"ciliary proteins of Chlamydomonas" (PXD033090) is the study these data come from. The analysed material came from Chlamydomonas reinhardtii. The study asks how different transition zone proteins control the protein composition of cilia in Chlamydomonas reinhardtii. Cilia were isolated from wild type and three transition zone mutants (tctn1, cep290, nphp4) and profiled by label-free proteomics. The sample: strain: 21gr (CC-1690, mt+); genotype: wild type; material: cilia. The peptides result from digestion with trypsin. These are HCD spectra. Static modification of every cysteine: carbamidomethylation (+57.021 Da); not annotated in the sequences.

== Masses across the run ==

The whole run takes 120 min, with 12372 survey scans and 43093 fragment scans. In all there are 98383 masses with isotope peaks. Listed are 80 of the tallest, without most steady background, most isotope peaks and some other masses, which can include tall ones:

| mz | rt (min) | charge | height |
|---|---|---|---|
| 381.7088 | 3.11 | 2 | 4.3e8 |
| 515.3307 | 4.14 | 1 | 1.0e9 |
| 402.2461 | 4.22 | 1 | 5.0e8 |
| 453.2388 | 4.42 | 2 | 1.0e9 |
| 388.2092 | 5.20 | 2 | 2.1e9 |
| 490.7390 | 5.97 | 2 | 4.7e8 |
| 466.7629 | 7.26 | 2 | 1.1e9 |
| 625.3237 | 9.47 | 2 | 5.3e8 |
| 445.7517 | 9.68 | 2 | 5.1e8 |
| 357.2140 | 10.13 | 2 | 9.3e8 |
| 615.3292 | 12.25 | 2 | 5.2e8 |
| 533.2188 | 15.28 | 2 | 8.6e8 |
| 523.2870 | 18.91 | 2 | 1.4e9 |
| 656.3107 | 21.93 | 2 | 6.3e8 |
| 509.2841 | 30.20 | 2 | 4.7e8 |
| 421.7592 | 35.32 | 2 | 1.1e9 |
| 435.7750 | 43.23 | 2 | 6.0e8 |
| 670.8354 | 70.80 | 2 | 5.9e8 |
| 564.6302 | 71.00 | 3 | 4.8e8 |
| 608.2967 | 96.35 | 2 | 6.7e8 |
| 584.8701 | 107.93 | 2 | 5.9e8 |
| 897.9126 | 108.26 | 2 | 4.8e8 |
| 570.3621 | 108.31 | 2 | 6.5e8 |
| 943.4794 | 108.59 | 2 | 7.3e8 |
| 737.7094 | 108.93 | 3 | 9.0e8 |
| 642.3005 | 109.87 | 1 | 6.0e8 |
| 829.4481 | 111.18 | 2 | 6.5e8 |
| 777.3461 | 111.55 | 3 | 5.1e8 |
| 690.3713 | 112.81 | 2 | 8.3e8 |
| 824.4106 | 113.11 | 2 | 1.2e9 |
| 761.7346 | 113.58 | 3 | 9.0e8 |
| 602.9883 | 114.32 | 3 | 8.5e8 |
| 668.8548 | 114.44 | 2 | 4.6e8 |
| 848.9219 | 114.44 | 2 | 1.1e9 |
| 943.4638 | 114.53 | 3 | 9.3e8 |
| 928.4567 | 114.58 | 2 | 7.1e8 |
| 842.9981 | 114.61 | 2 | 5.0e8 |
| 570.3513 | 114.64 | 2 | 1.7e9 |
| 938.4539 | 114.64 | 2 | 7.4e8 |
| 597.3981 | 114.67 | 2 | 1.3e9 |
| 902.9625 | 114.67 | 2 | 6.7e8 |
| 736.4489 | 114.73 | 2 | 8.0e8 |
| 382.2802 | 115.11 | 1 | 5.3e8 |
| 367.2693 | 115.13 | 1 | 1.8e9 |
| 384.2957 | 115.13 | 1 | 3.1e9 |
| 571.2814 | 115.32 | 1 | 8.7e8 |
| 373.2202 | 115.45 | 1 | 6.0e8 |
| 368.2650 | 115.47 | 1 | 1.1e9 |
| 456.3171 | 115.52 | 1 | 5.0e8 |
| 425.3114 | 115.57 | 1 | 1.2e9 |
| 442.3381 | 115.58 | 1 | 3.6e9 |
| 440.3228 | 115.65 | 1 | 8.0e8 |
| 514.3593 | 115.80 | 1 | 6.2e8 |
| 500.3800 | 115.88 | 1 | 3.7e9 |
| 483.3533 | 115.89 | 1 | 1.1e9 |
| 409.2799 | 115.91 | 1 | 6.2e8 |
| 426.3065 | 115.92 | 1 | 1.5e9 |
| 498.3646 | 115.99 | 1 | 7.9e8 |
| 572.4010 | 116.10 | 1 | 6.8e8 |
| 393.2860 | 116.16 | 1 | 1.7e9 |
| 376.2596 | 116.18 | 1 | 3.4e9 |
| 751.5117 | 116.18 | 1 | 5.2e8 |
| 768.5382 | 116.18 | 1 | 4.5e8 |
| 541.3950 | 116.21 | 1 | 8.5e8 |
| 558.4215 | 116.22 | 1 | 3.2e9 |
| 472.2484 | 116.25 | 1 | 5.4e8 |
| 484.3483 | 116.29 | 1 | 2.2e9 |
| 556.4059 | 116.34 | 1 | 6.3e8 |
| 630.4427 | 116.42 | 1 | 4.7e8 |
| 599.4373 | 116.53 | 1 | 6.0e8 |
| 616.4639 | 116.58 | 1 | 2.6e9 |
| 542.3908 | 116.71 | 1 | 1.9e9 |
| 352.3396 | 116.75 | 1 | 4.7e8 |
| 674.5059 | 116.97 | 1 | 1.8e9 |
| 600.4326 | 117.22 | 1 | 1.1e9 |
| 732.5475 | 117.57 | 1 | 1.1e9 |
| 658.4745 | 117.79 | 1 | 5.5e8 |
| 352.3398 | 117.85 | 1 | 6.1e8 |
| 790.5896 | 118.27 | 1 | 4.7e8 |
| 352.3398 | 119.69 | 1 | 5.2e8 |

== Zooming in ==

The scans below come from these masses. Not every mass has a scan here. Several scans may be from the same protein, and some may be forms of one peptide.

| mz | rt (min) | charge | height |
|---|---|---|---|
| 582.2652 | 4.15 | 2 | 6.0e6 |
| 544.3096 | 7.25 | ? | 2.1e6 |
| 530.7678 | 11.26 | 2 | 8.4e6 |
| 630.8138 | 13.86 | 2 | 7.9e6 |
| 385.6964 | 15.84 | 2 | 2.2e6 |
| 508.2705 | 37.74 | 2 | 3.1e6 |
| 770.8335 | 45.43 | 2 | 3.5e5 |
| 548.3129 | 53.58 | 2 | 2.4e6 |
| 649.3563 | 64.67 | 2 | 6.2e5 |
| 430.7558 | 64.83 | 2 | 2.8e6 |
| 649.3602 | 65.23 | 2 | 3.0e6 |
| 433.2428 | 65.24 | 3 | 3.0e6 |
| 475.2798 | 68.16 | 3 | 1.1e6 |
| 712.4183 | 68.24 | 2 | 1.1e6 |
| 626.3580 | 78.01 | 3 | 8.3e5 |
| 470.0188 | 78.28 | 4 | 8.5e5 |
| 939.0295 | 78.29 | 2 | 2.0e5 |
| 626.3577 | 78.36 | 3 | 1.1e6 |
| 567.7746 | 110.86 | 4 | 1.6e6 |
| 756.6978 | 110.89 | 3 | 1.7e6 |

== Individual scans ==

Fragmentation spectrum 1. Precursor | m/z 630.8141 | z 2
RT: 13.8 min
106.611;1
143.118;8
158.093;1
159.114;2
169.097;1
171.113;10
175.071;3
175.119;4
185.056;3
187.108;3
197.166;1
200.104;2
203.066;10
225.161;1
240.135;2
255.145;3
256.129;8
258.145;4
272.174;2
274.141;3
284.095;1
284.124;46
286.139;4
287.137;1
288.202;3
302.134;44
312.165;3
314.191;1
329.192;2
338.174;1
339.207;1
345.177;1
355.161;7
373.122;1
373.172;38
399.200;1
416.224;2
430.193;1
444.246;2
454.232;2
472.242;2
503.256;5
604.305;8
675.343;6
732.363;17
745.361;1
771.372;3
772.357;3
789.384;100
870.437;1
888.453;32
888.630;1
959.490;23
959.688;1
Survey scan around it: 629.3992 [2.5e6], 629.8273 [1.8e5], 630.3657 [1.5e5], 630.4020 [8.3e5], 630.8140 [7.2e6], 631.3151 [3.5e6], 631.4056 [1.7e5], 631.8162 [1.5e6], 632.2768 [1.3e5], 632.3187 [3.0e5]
Sequence: DSVAVGGATSSGPR
Confidence in the match: 99%
Source protein: TmcB/TmcC TPR repeats domain-containing protein (CHLRE_01g003950v5, A0A2K3E4X2)
Peaks accounted for: {"143.118": "VA-CO internal", "158.093": "y1-NH3", "159.114": "SV-CO internal", "169.097": "SV-H2O internal", "171.113": "VA internal", "175.071": "a2", "175.119": "y1", "185.056": "b2-H2O", "187.108": "SV internal", "203.066": "b2", "240.135": "SVA-H2O internal", "255.145": "y2-NH3", "258.145": "SVA internal", "272.174": "y2", "274.141": "a3", "284.124": "b3-H2O", "287.137": "GGAT internal", "302.134": "b3", "312.165": "y3-NH3", "329.192": "y3", "338.174": "y7++", "345.177": "a4", "355.161": "b4-H2O", "373.172": "b4", "399.200": "y4-NH3", "416.224": "y4", "444.246": "a5", "454.232": "b5-H2O", "472.242": "b5", "503.256": "y5", "604.305": "y6", "675.343": "y7", "732.363": "y8", "771.372": "y9-H2O", "772.357": "y9-NH3", "789.384": "y9", "870.437": "y10-H2O", "888.453": "y10", "959.490": "y11"}

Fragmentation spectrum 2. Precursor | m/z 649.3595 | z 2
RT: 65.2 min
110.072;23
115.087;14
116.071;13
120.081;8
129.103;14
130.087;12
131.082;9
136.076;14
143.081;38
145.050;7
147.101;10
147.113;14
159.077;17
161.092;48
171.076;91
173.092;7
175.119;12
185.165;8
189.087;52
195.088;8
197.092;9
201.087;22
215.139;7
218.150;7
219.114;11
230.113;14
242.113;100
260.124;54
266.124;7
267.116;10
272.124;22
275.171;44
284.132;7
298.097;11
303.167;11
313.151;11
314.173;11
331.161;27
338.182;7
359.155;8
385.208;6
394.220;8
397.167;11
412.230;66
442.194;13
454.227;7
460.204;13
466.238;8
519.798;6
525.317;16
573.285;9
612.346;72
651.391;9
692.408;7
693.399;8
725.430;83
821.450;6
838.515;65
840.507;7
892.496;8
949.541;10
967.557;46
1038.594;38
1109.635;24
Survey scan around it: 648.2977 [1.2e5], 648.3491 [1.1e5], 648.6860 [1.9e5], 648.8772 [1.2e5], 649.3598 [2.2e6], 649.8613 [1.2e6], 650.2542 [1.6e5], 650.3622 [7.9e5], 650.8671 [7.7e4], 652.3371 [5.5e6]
Sequence: TSAAELLSLHGAK
Confidence in the match: 99%
Source protein: TmcB/TmcC TPR repeats domain-containing protein (CHLRE_01g003950v5, A0A2K3E4X2)
Peaks accounted for: {"110.072": "imm(H)", "115.087": "AA-CO internal", "129.103": "y1-H2O", "130.087": "y1-NH3", "131.082": "SA-CO internal", "143.081": "AA internal", "147.113": "y1", "159.077": "SA internal", "161.092": "a2", "171.076": "b2-H2O", "173.092": "AE-CO internal", "189.087": "b2", "195.088": "HG internal", "201.087": "AE internal", "218.150": "y2", "230.113": "SAA internal", "242.113": "b3-H2O", "260.124": "b3", "266.124": "HGA internal", "272.124": "AAE internal", "275.171": "y3", "303.167": "a4", "313.151": "b4-H2O", "314.173": "AEL internal", "331.161": "b4", "338.182": "SLH internal", "359.155": "SAAE internal", "385.208": "AAEL internal", "394.220": "y4-H2O", "412.230": "y4", "442.194": "b5-H2O", "460.204": "b5", "519.798": "y10++", "525.317": "y5", "573.285": "b6", "612.346": "y6", "725.430": "y7", "838.515": "y8", "949.541": "y9-H2O", "967.557": "y9", "1038.594": "y10", "1109.635": "y11"}

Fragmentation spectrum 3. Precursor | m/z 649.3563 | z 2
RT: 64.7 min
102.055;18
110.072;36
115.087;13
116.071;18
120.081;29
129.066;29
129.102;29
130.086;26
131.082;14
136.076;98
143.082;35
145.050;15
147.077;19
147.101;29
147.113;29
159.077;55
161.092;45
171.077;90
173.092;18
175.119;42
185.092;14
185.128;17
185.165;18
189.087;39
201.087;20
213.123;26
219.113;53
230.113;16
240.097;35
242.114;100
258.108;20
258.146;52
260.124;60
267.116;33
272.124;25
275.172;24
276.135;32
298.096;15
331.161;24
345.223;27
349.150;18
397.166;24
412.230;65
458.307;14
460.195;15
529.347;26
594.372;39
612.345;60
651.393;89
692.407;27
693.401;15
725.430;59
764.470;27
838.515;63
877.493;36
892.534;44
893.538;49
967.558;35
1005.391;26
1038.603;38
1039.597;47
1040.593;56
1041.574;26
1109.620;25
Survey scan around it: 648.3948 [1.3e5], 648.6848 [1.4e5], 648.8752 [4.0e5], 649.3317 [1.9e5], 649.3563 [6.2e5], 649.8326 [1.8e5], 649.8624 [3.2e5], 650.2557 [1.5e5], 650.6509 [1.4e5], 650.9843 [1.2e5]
The same precursor as scan 2. Shared peaks include scan 2's y1, y3, y4, y6, y7, y8, y9 and y10.
Sequence: TSAAELLSLHGAK
Confidence in the match: 90%
Source protein: TmcB/TmcC TPR repeats domain-containing protein (CHLRE_01g003950v5, A0A2K3E4X2)
Peaks accounted for: {"102.055": "imm(E)", "110.072": "imm(H)", "129.102": "y1-H2O", "130.086": "y1-NH3", "147.113": "y1", "161.092": "a2", "171.077": "b2-H2O", "189.087": "b2", "230.113": "SAA internal", "242.114": "b3-H2O", "258.146": "y3-NH3", "260.124": "b3", "272.124": "AAE internal", "275.172": "y3", "331.161": "b4", "412.230": "y4", "612.345": "y6", "725.430": "y7", "838.515": "y8", "967.558": "y9", "1038.603": "y10"}

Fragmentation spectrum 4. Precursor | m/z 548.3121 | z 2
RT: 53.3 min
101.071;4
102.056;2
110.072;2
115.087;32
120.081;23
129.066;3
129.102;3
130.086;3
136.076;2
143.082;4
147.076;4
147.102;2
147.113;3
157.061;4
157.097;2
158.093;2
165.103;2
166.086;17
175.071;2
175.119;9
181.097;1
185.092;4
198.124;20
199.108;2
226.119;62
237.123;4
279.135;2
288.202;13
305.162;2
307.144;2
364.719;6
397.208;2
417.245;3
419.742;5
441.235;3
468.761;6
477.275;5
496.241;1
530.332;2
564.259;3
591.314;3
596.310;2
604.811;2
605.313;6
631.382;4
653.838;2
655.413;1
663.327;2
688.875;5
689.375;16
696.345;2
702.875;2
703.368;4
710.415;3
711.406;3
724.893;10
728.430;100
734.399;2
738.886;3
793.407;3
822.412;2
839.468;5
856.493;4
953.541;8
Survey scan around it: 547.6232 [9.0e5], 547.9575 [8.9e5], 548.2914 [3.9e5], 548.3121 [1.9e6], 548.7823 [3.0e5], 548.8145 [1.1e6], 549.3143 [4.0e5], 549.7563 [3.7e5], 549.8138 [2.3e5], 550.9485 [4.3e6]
Sequence: AAPQPTLELR
Confidence in the match: 99%
Source protein: TmcB/TmcC TPR repeats domain-containing protein (CHLRE_01g003950v5, A0A2K3E4X2)
Peaks accounted for: {"101.071": "imm(Q)", "102.056": "imm(E)", "115.087": "a2", "143.082": "b2", "158.093": "y1-NH3", "175.119": "y1", "181.097": "PT-H2O internal", "198.124": "PQ-CO internal", "199.108": "PT internal", "226.119": "PQ internal", "288.202": "y2", "364.719": "y6++", "417.245": "y3", "419.742": "y7-H2O++", "441.235": "PTLE internal", "468.761": "y8-NH3++", "477.275": "y8++", "530.332": "y4", "631.382": "y5", "710.415": "y6-H2O", "711.406": "y6-NH3", "728.430": "y6", "839.468": "y7-NH3", "856.493": "y7", "953.541": "y8"}

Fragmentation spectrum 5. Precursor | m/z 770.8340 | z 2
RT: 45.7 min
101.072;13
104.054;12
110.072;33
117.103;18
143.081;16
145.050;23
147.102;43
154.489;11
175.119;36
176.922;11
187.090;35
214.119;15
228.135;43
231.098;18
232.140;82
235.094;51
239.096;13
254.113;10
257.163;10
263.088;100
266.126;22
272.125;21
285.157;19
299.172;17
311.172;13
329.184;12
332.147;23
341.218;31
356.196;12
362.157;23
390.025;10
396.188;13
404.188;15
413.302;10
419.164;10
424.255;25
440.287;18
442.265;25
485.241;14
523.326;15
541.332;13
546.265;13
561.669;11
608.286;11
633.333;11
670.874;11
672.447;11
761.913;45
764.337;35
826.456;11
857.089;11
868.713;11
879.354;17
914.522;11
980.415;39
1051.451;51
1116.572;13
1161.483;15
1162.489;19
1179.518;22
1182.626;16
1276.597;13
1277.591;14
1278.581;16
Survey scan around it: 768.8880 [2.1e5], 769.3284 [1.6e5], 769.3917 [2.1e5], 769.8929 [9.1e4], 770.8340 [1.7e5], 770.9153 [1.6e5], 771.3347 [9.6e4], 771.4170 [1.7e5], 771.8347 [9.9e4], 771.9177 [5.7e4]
Sequence: MMVQATDSMAAGDGR
Confidence in the match: 99%
Source protein: TmcB/TmcC TPR repeats domain-containing protein (CHLRE_01g003950v5, A0A2K3E4X2)
Peaks accounted for: {"101.072": "imm(Q)", "104.054": "imm(M)", "175.119": "y1", "232.140": "y2", "235.094": "a2", "263.088": "b2", "299.172": "VQA internal", "362.157": "b3", "404.188": "y4", "546.265": "y6", "764.337": "y8", "879.354": "y9", "980.415": "y10", "1051.451": "y11", "1161.483": "y12-H2O", "1162.489": "y12-NH3", "1179.518": "y12", "1278.581": "y13"}

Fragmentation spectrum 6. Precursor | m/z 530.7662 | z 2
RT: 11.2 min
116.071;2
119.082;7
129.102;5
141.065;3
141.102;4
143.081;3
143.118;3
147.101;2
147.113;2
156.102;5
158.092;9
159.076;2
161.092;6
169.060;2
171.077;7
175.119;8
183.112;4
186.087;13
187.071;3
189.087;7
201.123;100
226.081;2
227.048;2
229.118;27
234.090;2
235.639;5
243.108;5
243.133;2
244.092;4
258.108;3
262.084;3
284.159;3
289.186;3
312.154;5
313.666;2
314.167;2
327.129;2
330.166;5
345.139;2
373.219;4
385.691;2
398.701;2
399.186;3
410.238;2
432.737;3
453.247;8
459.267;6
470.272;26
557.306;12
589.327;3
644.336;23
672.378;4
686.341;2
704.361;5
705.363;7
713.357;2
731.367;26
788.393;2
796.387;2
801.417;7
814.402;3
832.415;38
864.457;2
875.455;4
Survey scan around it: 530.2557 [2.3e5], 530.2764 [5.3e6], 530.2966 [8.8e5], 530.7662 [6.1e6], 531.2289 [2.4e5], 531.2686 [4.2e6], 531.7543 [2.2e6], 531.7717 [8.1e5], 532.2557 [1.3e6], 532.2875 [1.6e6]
Sequence: DITSSSPPTR
Confidence in the match: 99%
Source protein: TmcB/TmcC TPR repeats domain-containing protein (CHLRE_01g003950v5, A0A2K3E4X2)
Peaks accounted for: {"158.092": "y1-NH3", "161.092": "TS-CO internal", "171.077": "TS-H2O internal", "175.119": "y1", "189.087": "TS internal", "201.123": "a2", "229.118": "b2", "312.154": "b3-H2O", "313.666": "y6-H2O++", "330.166": "b3", "373.219": "y3", "399.186": "b4-H2O", "453.247": "y4-NH3", "470.272": "y4", "557.306": "y5", "644.336": "y6", "713.357": "y7-H2O", "731.367": "y7", "814.402": "y8-H2O", "832.415": "y8"}

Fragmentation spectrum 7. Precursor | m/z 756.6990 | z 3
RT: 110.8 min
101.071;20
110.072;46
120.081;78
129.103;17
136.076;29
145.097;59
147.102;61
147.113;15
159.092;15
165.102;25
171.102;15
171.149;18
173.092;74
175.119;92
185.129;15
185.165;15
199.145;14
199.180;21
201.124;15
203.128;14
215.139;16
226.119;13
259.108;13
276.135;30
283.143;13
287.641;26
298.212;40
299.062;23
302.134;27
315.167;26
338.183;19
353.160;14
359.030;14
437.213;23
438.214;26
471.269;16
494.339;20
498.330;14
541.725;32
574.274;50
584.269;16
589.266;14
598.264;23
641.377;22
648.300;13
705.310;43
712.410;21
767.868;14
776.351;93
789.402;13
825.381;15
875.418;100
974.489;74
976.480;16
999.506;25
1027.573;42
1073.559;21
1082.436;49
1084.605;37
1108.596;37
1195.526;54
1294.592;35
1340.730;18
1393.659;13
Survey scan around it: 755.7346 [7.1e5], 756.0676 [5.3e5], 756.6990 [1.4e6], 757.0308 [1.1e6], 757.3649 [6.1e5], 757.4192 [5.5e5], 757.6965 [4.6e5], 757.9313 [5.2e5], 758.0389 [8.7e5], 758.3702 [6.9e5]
Sequence: TAEATSHDGPDLVVVAMHFDR
Confidence in the match: 99%
Source protein: TmcB/TmcC TPR repeats domain-containing protein (CHLRE_01g003950v5, A0A2K3E4X2)
Peaks accounted for: {"110.072": "imm(H)", "120.081": "imm(F)", "145.097": "a2", "171.149": "VV-CO internal", "173.092": "b2", "175.119": "y1", "199.145": "VV internal", "287.641": "y4++", "298.212": "VVV internal", "302.134": "b3", "353.160": "y5++", "437.213": "y3", "438.214": "y7++", "541.725": "b11++", "574.274": "y4", "589.266": "b12-H2O++", "598.264": "b12++", "705.310": "y5", "776.351": "y6", "875.418": "y7", "974.489": "y8", "1073.559": "y9", "1082.436": "b11", "1195.526": "b12", "1294.592": "b13", "1393.659": "b14"}

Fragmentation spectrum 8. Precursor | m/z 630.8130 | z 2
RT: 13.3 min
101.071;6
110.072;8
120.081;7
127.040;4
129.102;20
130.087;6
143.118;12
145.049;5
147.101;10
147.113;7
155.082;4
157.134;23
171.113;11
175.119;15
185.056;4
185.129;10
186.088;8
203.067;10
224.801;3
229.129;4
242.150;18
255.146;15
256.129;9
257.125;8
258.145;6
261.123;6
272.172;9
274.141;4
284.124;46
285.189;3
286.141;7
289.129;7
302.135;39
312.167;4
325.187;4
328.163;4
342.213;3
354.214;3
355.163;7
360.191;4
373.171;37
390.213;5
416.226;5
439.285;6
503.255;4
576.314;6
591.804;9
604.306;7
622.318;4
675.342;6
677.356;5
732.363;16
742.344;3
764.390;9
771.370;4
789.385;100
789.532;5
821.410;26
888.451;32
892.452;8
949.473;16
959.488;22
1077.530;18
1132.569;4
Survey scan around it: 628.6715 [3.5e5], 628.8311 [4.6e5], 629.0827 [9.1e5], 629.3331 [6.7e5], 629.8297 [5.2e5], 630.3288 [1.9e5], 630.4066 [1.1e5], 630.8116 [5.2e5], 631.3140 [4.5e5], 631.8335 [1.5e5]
Same precursor as scan 1. Shared peaks include scan 1's y4, y5, y6, y7, y8, y9, y10 and y11.
Sequence: DSVAVGGATSSGPR
Confidence in the match: 99%
Source protein: TmcB/TmcC TPR repeats domain-containing protein (CHLRE_01g003950v5, A0A2K3E4X2)
Peaks accounted for: {"143.118": "VA-CO internal", "155.082": "GP internal", "171.113": "VA internal", "175.119": "y1", "185.056": "b2-H2O", "186.088": "GGA internal", "203.067": "b2", "255.146": "y2-NH3", "258.145": "SVA internal", "272.172": "y2", "274.141": "a3", "284.124": "b3-H2O", "302.135": "b3", "312.167": "y3-NH3", "355.163": "b4-H2O", "373.171": "b4", "416.226": "y4", "503.255": "y5", "604.306": "y6", "675.342": "y7", "732.363": "y8", "771.370": "y9-H2O", "789.385": "y9", "888.451": "y10", "959.488": "y11"}
Likely interfering peptide: AIGAGAGSTSVGASR, 2+, precursor 631.33. Ions: b2 185.129, b3 242.150, y4 390.213, y6 576.314, y7 677.356, y8 764.390, y9 821.410, y10 892.452, y11 949.473, y13 1077.530

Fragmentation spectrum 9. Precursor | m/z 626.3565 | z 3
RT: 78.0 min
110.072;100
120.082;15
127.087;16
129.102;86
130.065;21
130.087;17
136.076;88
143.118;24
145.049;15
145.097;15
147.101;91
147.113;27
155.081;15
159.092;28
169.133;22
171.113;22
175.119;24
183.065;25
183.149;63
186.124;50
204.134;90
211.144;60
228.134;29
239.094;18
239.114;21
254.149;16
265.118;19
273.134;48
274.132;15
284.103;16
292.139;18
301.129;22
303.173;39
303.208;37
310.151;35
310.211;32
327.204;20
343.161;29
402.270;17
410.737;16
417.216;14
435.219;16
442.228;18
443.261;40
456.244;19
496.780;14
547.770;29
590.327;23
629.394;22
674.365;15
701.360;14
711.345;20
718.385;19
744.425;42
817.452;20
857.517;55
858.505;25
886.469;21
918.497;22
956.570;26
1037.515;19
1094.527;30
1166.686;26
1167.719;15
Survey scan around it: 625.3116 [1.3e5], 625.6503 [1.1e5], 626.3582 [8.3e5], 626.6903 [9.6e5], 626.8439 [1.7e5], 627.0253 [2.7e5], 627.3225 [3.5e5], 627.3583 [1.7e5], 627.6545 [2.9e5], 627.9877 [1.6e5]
Sequence: ATHTDGKPLVLDVQVVGK
Confidence in the match: 99%
Source protein: TmcB/TmcC TPR repeats domain-containing protein (CHLRE_01g003950v5, A0A2K3E4X2)
Peaks accounted for: {"110.072": "imm(H)", "129.102": "y1-H2O", "130.087": "y1-NH3", "145.097": "a2", "147.113": "y1", "155.081": "b2-H2O", "186.124": "y2-H2O", "204.134": "y2", "292.139": "b3-H2O", "303.208": "y3", "310.151": "b3", "310.211": "PLV internal", "327.204": "VQV internal", "343.161": "DVQ internal", "402.270": "y4", "442.228": "DVQV internal", "456.244": "LDVQ internal", "629.394": "y6", "674.365": "b13++", "711.345": "b7", "744.425": "y7", "857.517": "y8", "956.570": "y9"}

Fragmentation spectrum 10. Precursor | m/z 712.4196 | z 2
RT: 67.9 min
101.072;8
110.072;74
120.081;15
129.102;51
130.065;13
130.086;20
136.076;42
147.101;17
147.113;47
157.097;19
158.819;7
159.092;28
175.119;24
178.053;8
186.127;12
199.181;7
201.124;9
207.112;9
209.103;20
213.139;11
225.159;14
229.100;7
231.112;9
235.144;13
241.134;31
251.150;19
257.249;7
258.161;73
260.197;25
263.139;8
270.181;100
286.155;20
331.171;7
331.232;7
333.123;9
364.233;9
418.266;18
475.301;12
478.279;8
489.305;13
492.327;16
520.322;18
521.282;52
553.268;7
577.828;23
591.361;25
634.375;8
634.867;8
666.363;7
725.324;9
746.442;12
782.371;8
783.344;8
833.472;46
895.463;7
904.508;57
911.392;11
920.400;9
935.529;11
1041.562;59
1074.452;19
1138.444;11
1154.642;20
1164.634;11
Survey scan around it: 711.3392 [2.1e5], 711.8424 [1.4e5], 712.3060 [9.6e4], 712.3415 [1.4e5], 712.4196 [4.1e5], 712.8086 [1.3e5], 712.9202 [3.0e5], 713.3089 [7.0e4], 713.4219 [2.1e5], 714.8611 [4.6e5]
Sequence: GVILHASTGVASALK
Confidence in the match: 99%
Source protein: TmcB/TmcC TPR repeats domain-containing protein (CHLRE_01g003950v5, A0A2K3E4X2)
Peaks accounted for: {"110.072": "imm(H)", "129.102": "a2", "130.086": "y1-NH3", "147.113": "y1", "157.097": "b2", "209.103": "HA internal", "251.150": "LH internal", "260.197": "y2", "270.181": "b3", "331.232": "y3", "364.233": "ILH internal", "418.266": "y4", "489.305": "y5", "492.327": "a5", "520.322": "b5", "521.282": "y11++", "577.828": "y12++", "591.361": "b6", "634.375": "y13++", "746.442": "y8", "833.472": "y9", "904.508": "y10", "935.529": "b10", "1041.562": "y11", "1154.642": "y12", "1164.634": "b13"}

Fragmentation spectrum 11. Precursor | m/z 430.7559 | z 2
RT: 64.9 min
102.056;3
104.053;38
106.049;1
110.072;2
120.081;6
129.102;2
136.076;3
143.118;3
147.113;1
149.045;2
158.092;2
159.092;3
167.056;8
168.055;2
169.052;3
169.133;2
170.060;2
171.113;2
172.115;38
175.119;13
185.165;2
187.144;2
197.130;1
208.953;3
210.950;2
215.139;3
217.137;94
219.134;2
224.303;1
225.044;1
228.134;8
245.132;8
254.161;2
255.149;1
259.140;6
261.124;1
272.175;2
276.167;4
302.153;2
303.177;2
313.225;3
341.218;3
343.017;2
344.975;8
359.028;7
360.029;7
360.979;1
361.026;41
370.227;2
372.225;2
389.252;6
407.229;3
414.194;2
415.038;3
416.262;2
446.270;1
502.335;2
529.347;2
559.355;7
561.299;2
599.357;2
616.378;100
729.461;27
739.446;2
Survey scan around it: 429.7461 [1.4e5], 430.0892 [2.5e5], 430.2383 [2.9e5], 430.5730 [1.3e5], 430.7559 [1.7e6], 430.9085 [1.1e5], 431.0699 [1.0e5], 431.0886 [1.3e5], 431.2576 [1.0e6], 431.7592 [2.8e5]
Sequence: MLGGLITR
Confidence in the match: 99%
Source protein: TmcB/TmcC TPR repeats domain-containing protein (CHLRE_01g003950v5, A0A2K3E4X2)
Peaks accounted for: {"104.053": "imm(M)", "143.118": "LG-CO internal", "158.092": "y1-NH3", "171.113": "LG internal", "175.119": "y1", "187.144": "IT-CO internal", "197.130": "IT-H2O internal", "215.139": "IT internal", "217.137": "a2", "228.134": "LGG internal", "245.132": "b2", "259.140": "y2-NH3", "276.167": "y2", "302.153": "b3", "341.218": "LGGL internal", "372.225": "y3-NH3", "389.252": "y3", "502.335": "y4", "559.355": "y5", "599.357": "y6-NH3", "616.378": "y6", "729.461": "y7"}

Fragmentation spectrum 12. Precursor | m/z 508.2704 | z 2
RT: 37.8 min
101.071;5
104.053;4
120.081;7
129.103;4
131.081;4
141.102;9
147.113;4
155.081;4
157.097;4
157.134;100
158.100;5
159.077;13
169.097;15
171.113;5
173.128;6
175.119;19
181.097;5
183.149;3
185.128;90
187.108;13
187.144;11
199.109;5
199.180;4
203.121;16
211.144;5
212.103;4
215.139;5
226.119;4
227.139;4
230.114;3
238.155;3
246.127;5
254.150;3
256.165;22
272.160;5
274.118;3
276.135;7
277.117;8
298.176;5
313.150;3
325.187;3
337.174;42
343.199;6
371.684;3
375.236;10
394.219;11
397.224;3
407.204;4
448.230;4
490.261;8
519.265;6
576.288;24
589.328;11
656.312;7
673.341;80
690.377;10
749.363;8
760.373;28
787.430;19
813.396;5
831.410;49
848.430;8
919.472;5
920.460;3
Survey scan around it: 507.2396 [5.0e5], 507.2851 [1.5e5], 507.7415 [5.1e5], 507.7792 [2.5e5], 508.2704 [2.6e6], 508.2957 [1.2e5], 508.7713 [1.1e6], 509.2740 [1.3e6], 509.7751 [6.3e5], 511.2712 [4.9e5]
Sequence: ALASPGASWR
Confidence in the match: 99%
Source protein: TmcB/TmcC TPR repeats domain-containing protein (CHLRE_01g003950v5, A0A2K3E4X2)
Peaks accounted for: {"131.081": "AS-CO internal", "155.081": "PG internal", "157.134": "a2", "159.077": "AS internal", "175.119": "y1", "185.128": "b2", "226.119": "PGA internal", "238.155": "b3-H2O", "254.150": "LAS-H2O internal", "256.165": "b3", "272.160": "LAS internal", "274.118": "SW internal", "313.150": "ASPG internal", "325.187": "b4-H2O", "337.174": "y6++", "343.199": "b4", "371.684": "y7-H2O++", "407.204": "y8-H2O++", "448.230": "y3", "519.265": "y4", "576.288": "y5", "656.312": "y6-NH3", "673.341": "y6", "760.373": "y7", "813.396": "y8-H2O", "831.410": "y8"}

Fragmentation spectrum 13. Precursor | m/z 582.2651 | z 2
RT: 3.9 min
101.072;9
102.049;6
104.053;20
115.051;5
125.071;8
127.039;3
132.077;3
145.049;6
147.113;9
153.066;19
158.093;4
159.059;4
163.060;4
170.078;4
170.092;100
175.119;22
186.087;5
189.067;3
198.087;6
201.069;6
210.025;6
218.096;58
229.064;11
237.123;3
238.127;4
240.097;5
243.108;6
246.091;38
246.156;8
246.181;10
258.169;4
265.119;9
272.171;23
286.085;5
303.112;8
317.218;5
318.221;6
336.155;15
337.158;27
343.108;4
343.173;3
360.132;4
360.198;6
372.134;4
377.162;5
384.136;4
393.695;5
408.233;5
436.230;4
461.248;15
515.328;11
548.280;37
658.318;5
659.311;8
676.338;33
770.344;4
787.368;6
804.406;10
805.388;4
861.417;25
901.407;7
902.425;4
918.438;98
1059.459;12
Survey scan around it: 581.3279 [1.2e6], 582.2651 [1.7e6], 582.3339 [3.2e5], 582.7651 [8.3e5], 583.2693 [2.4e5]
Sequence: NMGGQQSTNAR
Confidence in the match: 99%
Source protein: TmcB/TmcC TPR repeats domain-containing protein (CHLRE_01g003950v5, A0A2K3E4X2)
Peaks accounted for: {"101.072": "imm(Q)", "104.053": "imm(M)", "115.051": "GG internal", "158.093": "y1-NH3", "175.119": "y1", "186.087": "GQ internal", "189.067": "MG internal", "218.096": "a2", "229.064": "b2-NH3", "243.108": "GGQ internal", "246.091": "b2", "246.156": "y2", "286.085": "b3-NH3", "303.112": "b3", "343.108": "b4-NH3", "343.173": "y3-NH3", "360.132": "b4", "360.198": "y3", "393.695": "y7-H2O++", "461.248": "y4", "548.280": "y5", "659.311": "y6-NH3", "676.338": "y6", "787.368": "y7-NH3", "861.417": "y8", "901.407": "y9-NH3", "918.438": "y9"}

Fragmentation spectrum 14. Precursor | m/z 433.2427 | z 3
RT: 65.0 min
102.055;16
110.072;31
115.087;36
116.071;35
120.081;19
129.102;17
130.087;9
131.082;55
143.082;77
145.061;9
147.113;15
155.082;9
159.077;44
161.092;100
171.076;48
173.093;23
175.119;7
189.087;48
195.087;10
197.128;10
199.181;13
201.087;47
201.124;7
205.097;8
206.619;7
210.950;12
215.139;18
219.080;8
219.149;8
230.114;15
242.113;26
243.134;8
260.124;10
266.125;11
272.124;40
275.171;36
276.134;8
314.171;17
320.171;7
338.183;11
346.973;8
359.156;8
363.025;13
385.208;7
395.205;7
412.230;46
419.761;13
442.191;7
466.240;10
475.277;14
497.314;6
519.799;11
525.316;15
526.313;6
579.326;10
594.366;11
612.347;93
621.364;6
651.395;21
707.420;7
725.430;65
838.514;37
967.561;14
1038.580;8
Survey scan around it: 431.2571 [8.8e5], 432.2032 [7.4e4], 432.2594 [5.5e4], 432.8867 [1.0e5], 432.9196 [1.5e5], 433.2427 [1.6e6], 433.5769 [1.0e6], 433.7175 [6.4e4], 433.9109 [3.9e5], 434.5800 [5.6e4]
Same neutral mass as scan 2, at another charge and at about the same time. The peaks in common include scan 2's y3, y4, y5, y6, y7, y8, y9 and y10++.
Sequence: TSAAELLSLHGAK
Confidence in the match: 99%
Source protein: TmcB/TmcC TPR repeats domain-containing protein (CHLRE_01g003950v5, A0A2K3E4X2)
Peaks accounted for: {"102.055": "imm(E)", "110.072": "imm(H)", "115.087": "AA-CO internal", "129.102": "y1-H2O", "130.087": "y1-NH3", "131.082": "SA-CO internal", "143.082": "AA internal", "147.113": "y1", "159.077": "SA internal", "161.092": "a2", "171.076": "b2-H2O", "173.093": "AE-CO internal", "189.087": "b2", "195.087": "HG internal", "201.087": "AE internal", "201.124": "y2-NH3", "206.619": "y4++", "215.139": "EL-CO internal", "230.114": "SAA internal", "242.113": "b3-H2O", "243.134": "EL internal", "260.124": "b3", "266.125": "HGA internal", "272.124": "AAE internal", "275.171": "y3", "314.171": "AEL internal", "320.171": "SLH-H2O internal", "338.183": "SLH internal", "359.156": "SAAE internal", "385.208": "AAEL internal", "395.205": "y4-NH3", "412.230": "y4", "419.761": "y8++", "442.191": "b5-H2O", "475.277": "y9-H2O++", "519.799": "y10++", "525.316": "y5", "612.347": "y6", "707.420": "y7-H2O", "725.430": "y7", "838.514": "y8", "967.561": "y9"}

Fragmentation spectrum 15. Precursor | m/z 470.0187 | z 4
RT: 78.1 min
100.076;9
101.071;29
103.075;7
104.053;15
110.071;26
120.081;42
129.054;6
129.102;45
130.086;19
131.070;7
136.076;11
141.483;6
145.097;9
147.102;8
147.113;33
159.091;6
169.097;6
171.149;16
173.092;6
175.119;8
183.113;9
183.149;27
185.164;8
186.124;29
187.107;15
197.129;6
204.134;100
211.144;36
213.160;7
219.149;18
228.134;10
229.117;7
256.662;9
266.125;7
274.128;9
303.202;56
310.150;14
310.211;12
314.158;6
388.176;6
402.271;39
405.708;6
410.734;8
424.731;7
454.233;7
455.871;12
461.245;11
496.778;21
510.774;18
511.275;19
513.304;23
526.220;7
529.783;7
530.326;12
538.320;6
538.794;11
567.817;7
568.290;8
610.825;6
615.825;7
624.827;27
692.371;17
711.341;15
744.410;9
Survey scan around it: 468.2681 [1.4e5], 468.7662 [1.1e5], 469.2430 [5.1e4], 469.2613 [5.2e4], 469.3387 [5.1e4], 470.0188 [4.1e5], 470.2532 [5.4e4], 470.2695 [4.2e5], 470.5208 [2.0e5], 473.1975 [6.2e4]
Same neutral mass as scan 9, at another charge and at about the same time. Shared peaks include that scan's b3, b7, y1, y2, y3, y4 and y7.
Sequence: ATHTDGKPLVLDVQVVGK
Confidence in the match: 99%
Source protein: TmcB/TmcC TPR repeats domain-containing protein (CHLRE_01g003950v5, A0A2K3E4X2)
Peaks accounted for: {"101.071": "imm(Q)", "110.071": "imm(H)", "129.102": "y1-H2O", "130.086": "y1-NH3", "145.097": "a2", "147.113": "y1", "173.092": "b2", "183.149": "PL-CO internal", "185.164": "LV-CO internal", "186.124": "y2-H2O", "187.107": "y2-NH3", "204.134": "y2", "211.144": "PL internal", "213.160": "LV internal", "228.134": "VQ internal", "229.117": "LD internal", "303.202": "y3", "310.150": "b3", "310.211": "PLV internal", "402.271": "y4", "461.245": "b9++", "510.774": "b10++", "511.275": "b10++ M+1", "513.304": "y5-NH3", "526.220": "b5", "530.326": "y5", "538.320": "PLVLD internal", "615.825": "b12-H2O++", "624.827": "b12++", "711.341": "b7", "744.410": "y7"}

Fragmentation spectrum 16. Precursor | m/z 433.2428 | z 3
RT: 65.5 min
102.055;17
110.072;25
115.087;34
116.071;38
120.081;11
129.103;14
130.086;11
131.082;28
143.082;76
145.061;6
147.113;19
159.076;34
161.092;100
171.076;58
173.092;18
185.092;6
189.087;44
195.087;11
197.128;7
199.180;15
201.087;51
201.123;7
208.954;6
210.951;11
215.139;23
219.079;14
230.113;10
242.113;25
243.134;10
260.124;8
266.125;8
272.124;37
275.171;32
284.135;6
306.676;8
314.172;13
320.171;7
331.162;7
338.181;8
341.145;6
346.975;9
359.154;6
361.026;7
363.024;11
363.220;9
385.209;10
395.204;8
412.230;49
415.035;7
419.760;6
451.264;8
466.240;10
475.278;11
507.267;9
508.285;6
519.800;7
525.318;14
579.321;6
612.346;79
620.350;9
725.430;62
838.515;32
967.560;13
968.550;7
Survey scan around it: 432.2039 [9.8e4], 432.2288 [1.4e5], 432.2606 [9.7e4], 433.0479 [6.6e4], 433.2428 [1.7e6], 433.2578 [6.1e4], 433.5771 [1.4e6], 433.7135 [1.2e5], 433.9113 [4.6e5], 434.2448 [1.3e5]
Same precursor as scan 14. Recurring here: that scan's y4, y5, y6, y7, y8, y8++, y9 and y10++.
Sequence: TSAAELLSLHGAK
Confidence in the match: 99%
Source protein: TmcB/TmcC TPR repeats domain-containing protein (CHLRE_01g003950v5, A0A2K3E4X2)
Peaks accounted for: {"102.055": "imm(E)", "110.072": "imm(H)", "115.087": "AA-CO internal", "129.103": "y1-H2O", "130.086": "y1-NH3", "131.082": "SA-CO internal", "143.082": "AA internal", "147.113": "y1", "159.076": "SA internal", "161.092": "a2", "171.076": "b2-H2O", "173.092": "AE-CO internal", "189.087": "b2", "195.087": "HG internal", "201.087": "AE internal", "201.123": "y2-NH3", "215.139": "EL-CO internal", "230.113": "SAA internal", "242.113": "b3-H2O", "243.134": "EL internal", "260.124": "b3", "266.125": "HGA internal", "272.124": "AAE internal", "275.171": "y3", "306.676": "y6++", "314.172": "AEL internal", "320.171": "SLH-H2O internal", "331.162": "b4", "338.181": "SLH internal", "359.154": "SAAE internal", "363.220": "y7++", "385.209": "AAEL internal", "395.204": "y4-NH3", "412.230": "y4", "419.760": "y8++", "451.264": "LSLH internal", "475.278": "y9-H2O++", "508.285": "y5-NH3", "519.800": "y10++", "525.318": "y5", "612.346": "y6", "725.430": "y7", "838.515": "y8", "967.560": "y9"}

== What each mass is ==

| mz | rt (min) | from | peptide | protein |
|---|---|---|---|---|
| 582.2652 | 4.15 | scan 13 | NMGGQQSTNAR | TmcB/TmcC TPR repeats domain-containing protein (A0A2K3E4X2) |
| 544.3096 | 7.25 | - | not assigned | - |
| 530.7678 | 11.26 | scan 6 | DITSSSPPTR | TmcB/TmcC TPR repeats domain-containing protein (A0A2K3E4X2) |
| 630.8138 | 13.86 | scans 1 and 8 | DSVAVGGATSSGPR | TmcB/TmcC TPR repeats domain-containing protein (A0A2K3E4X2) |
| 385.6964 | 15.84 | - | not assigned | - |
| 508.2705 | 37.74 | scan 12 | ALASPGASWR | TmcB/TmcC TPR repeats domain-containing protein (A0A2K3E4X2) |
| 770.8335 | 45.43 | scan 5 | MMVQATDSMAAGDGR | TmcB/TmcC TPR repeats domain-containing protein (A0A2K3E4X2) |
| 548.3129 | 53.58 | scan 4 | AAPQPTLELR | TmcB/TmcC TPR repeats domain-containing protein (A0A2K3E4X2) |
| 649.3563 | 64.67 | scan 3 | TSAAELLSLHGAK | TmcB/TmcC TPR repeats domain-containing protein (A0A2K3E4X2) |
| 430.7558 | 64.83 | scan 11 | MLGGLITR | TmcB/TmcC TPR repeats domain-containing protein (A0A2K3E4X2) |
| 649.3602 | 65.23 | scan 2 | TSAAELLSLHGAK | TmcB/TmcC TPR repeats domain-containing protein (A0A2K3E4X2) |
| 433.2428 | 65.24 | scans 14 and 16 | TSAAELLSLHGAK | TmcB/TmcC TPR repeats domain-containing protein (A0A2K3E4X2) |
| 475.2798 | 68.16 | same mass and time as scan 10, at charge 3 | GVILHASTGVASALK | TmcB/TmcC TPR repeats domain-containing protein (A0A2K3E4X2) |
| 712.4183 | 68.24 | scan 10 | GVILHASTGVASALK | TmcB/TmcC TPR repeats domain-containing protein (A0A2K3E4X2) |
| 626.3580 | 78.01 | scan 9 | ATHTDGKPLVLDVQVVGK | TmcB/TmcC TPR repeats domain-containing protein (A0A2K3E4X2) |
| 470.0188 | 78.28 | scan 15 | ATHTDGKPLVLDVQVVGK | TmcB/TmcC TPR repeats domain-containing protein (A0A2K3E4X2) |
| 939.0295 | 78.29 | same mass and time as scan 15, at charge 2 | ATHTDGKPLVLDVQVVGK | TmcB/TmcC TPR repeats domain-containing protein (A0A2K3E4X2) |
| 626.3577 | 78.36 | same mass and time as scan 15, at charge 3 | ATHTDGKPLVLDVQVVGK | TmcB/TmcC TPR repeats domain-containing protein (A0A2K3E4X2) |
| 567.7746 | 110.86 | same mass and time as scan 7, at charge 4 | TAEATSHDGPDLVVVAMHFDR | TmcB/TmcC TPR repeats domain-containing protein (A0A2K3E4X2) |
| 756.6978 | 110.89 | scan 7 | TAEATSHDGPDLVVVAMHFDR | TmcB/TmcC TPR repeats domain-containing protein (A0A2K3E4X2) |

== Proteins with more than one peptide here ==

- Scans 1, 2, 3, 4, 5, 6, 7, 8, 9, 10, 11, 12, 13, 14, 15 and 16: 11 peptides of TmcB/TmcC TPR repeats domain-containing protein (CHLRE_01g003950v5, A0A2K3E4X2). These scans cover residues 703-723, 795-809, 903-931, 990-999, 1007-1016, 1119-1136, 1146-1156, 1242-1254 and 1277-1294 of its 2513 residues.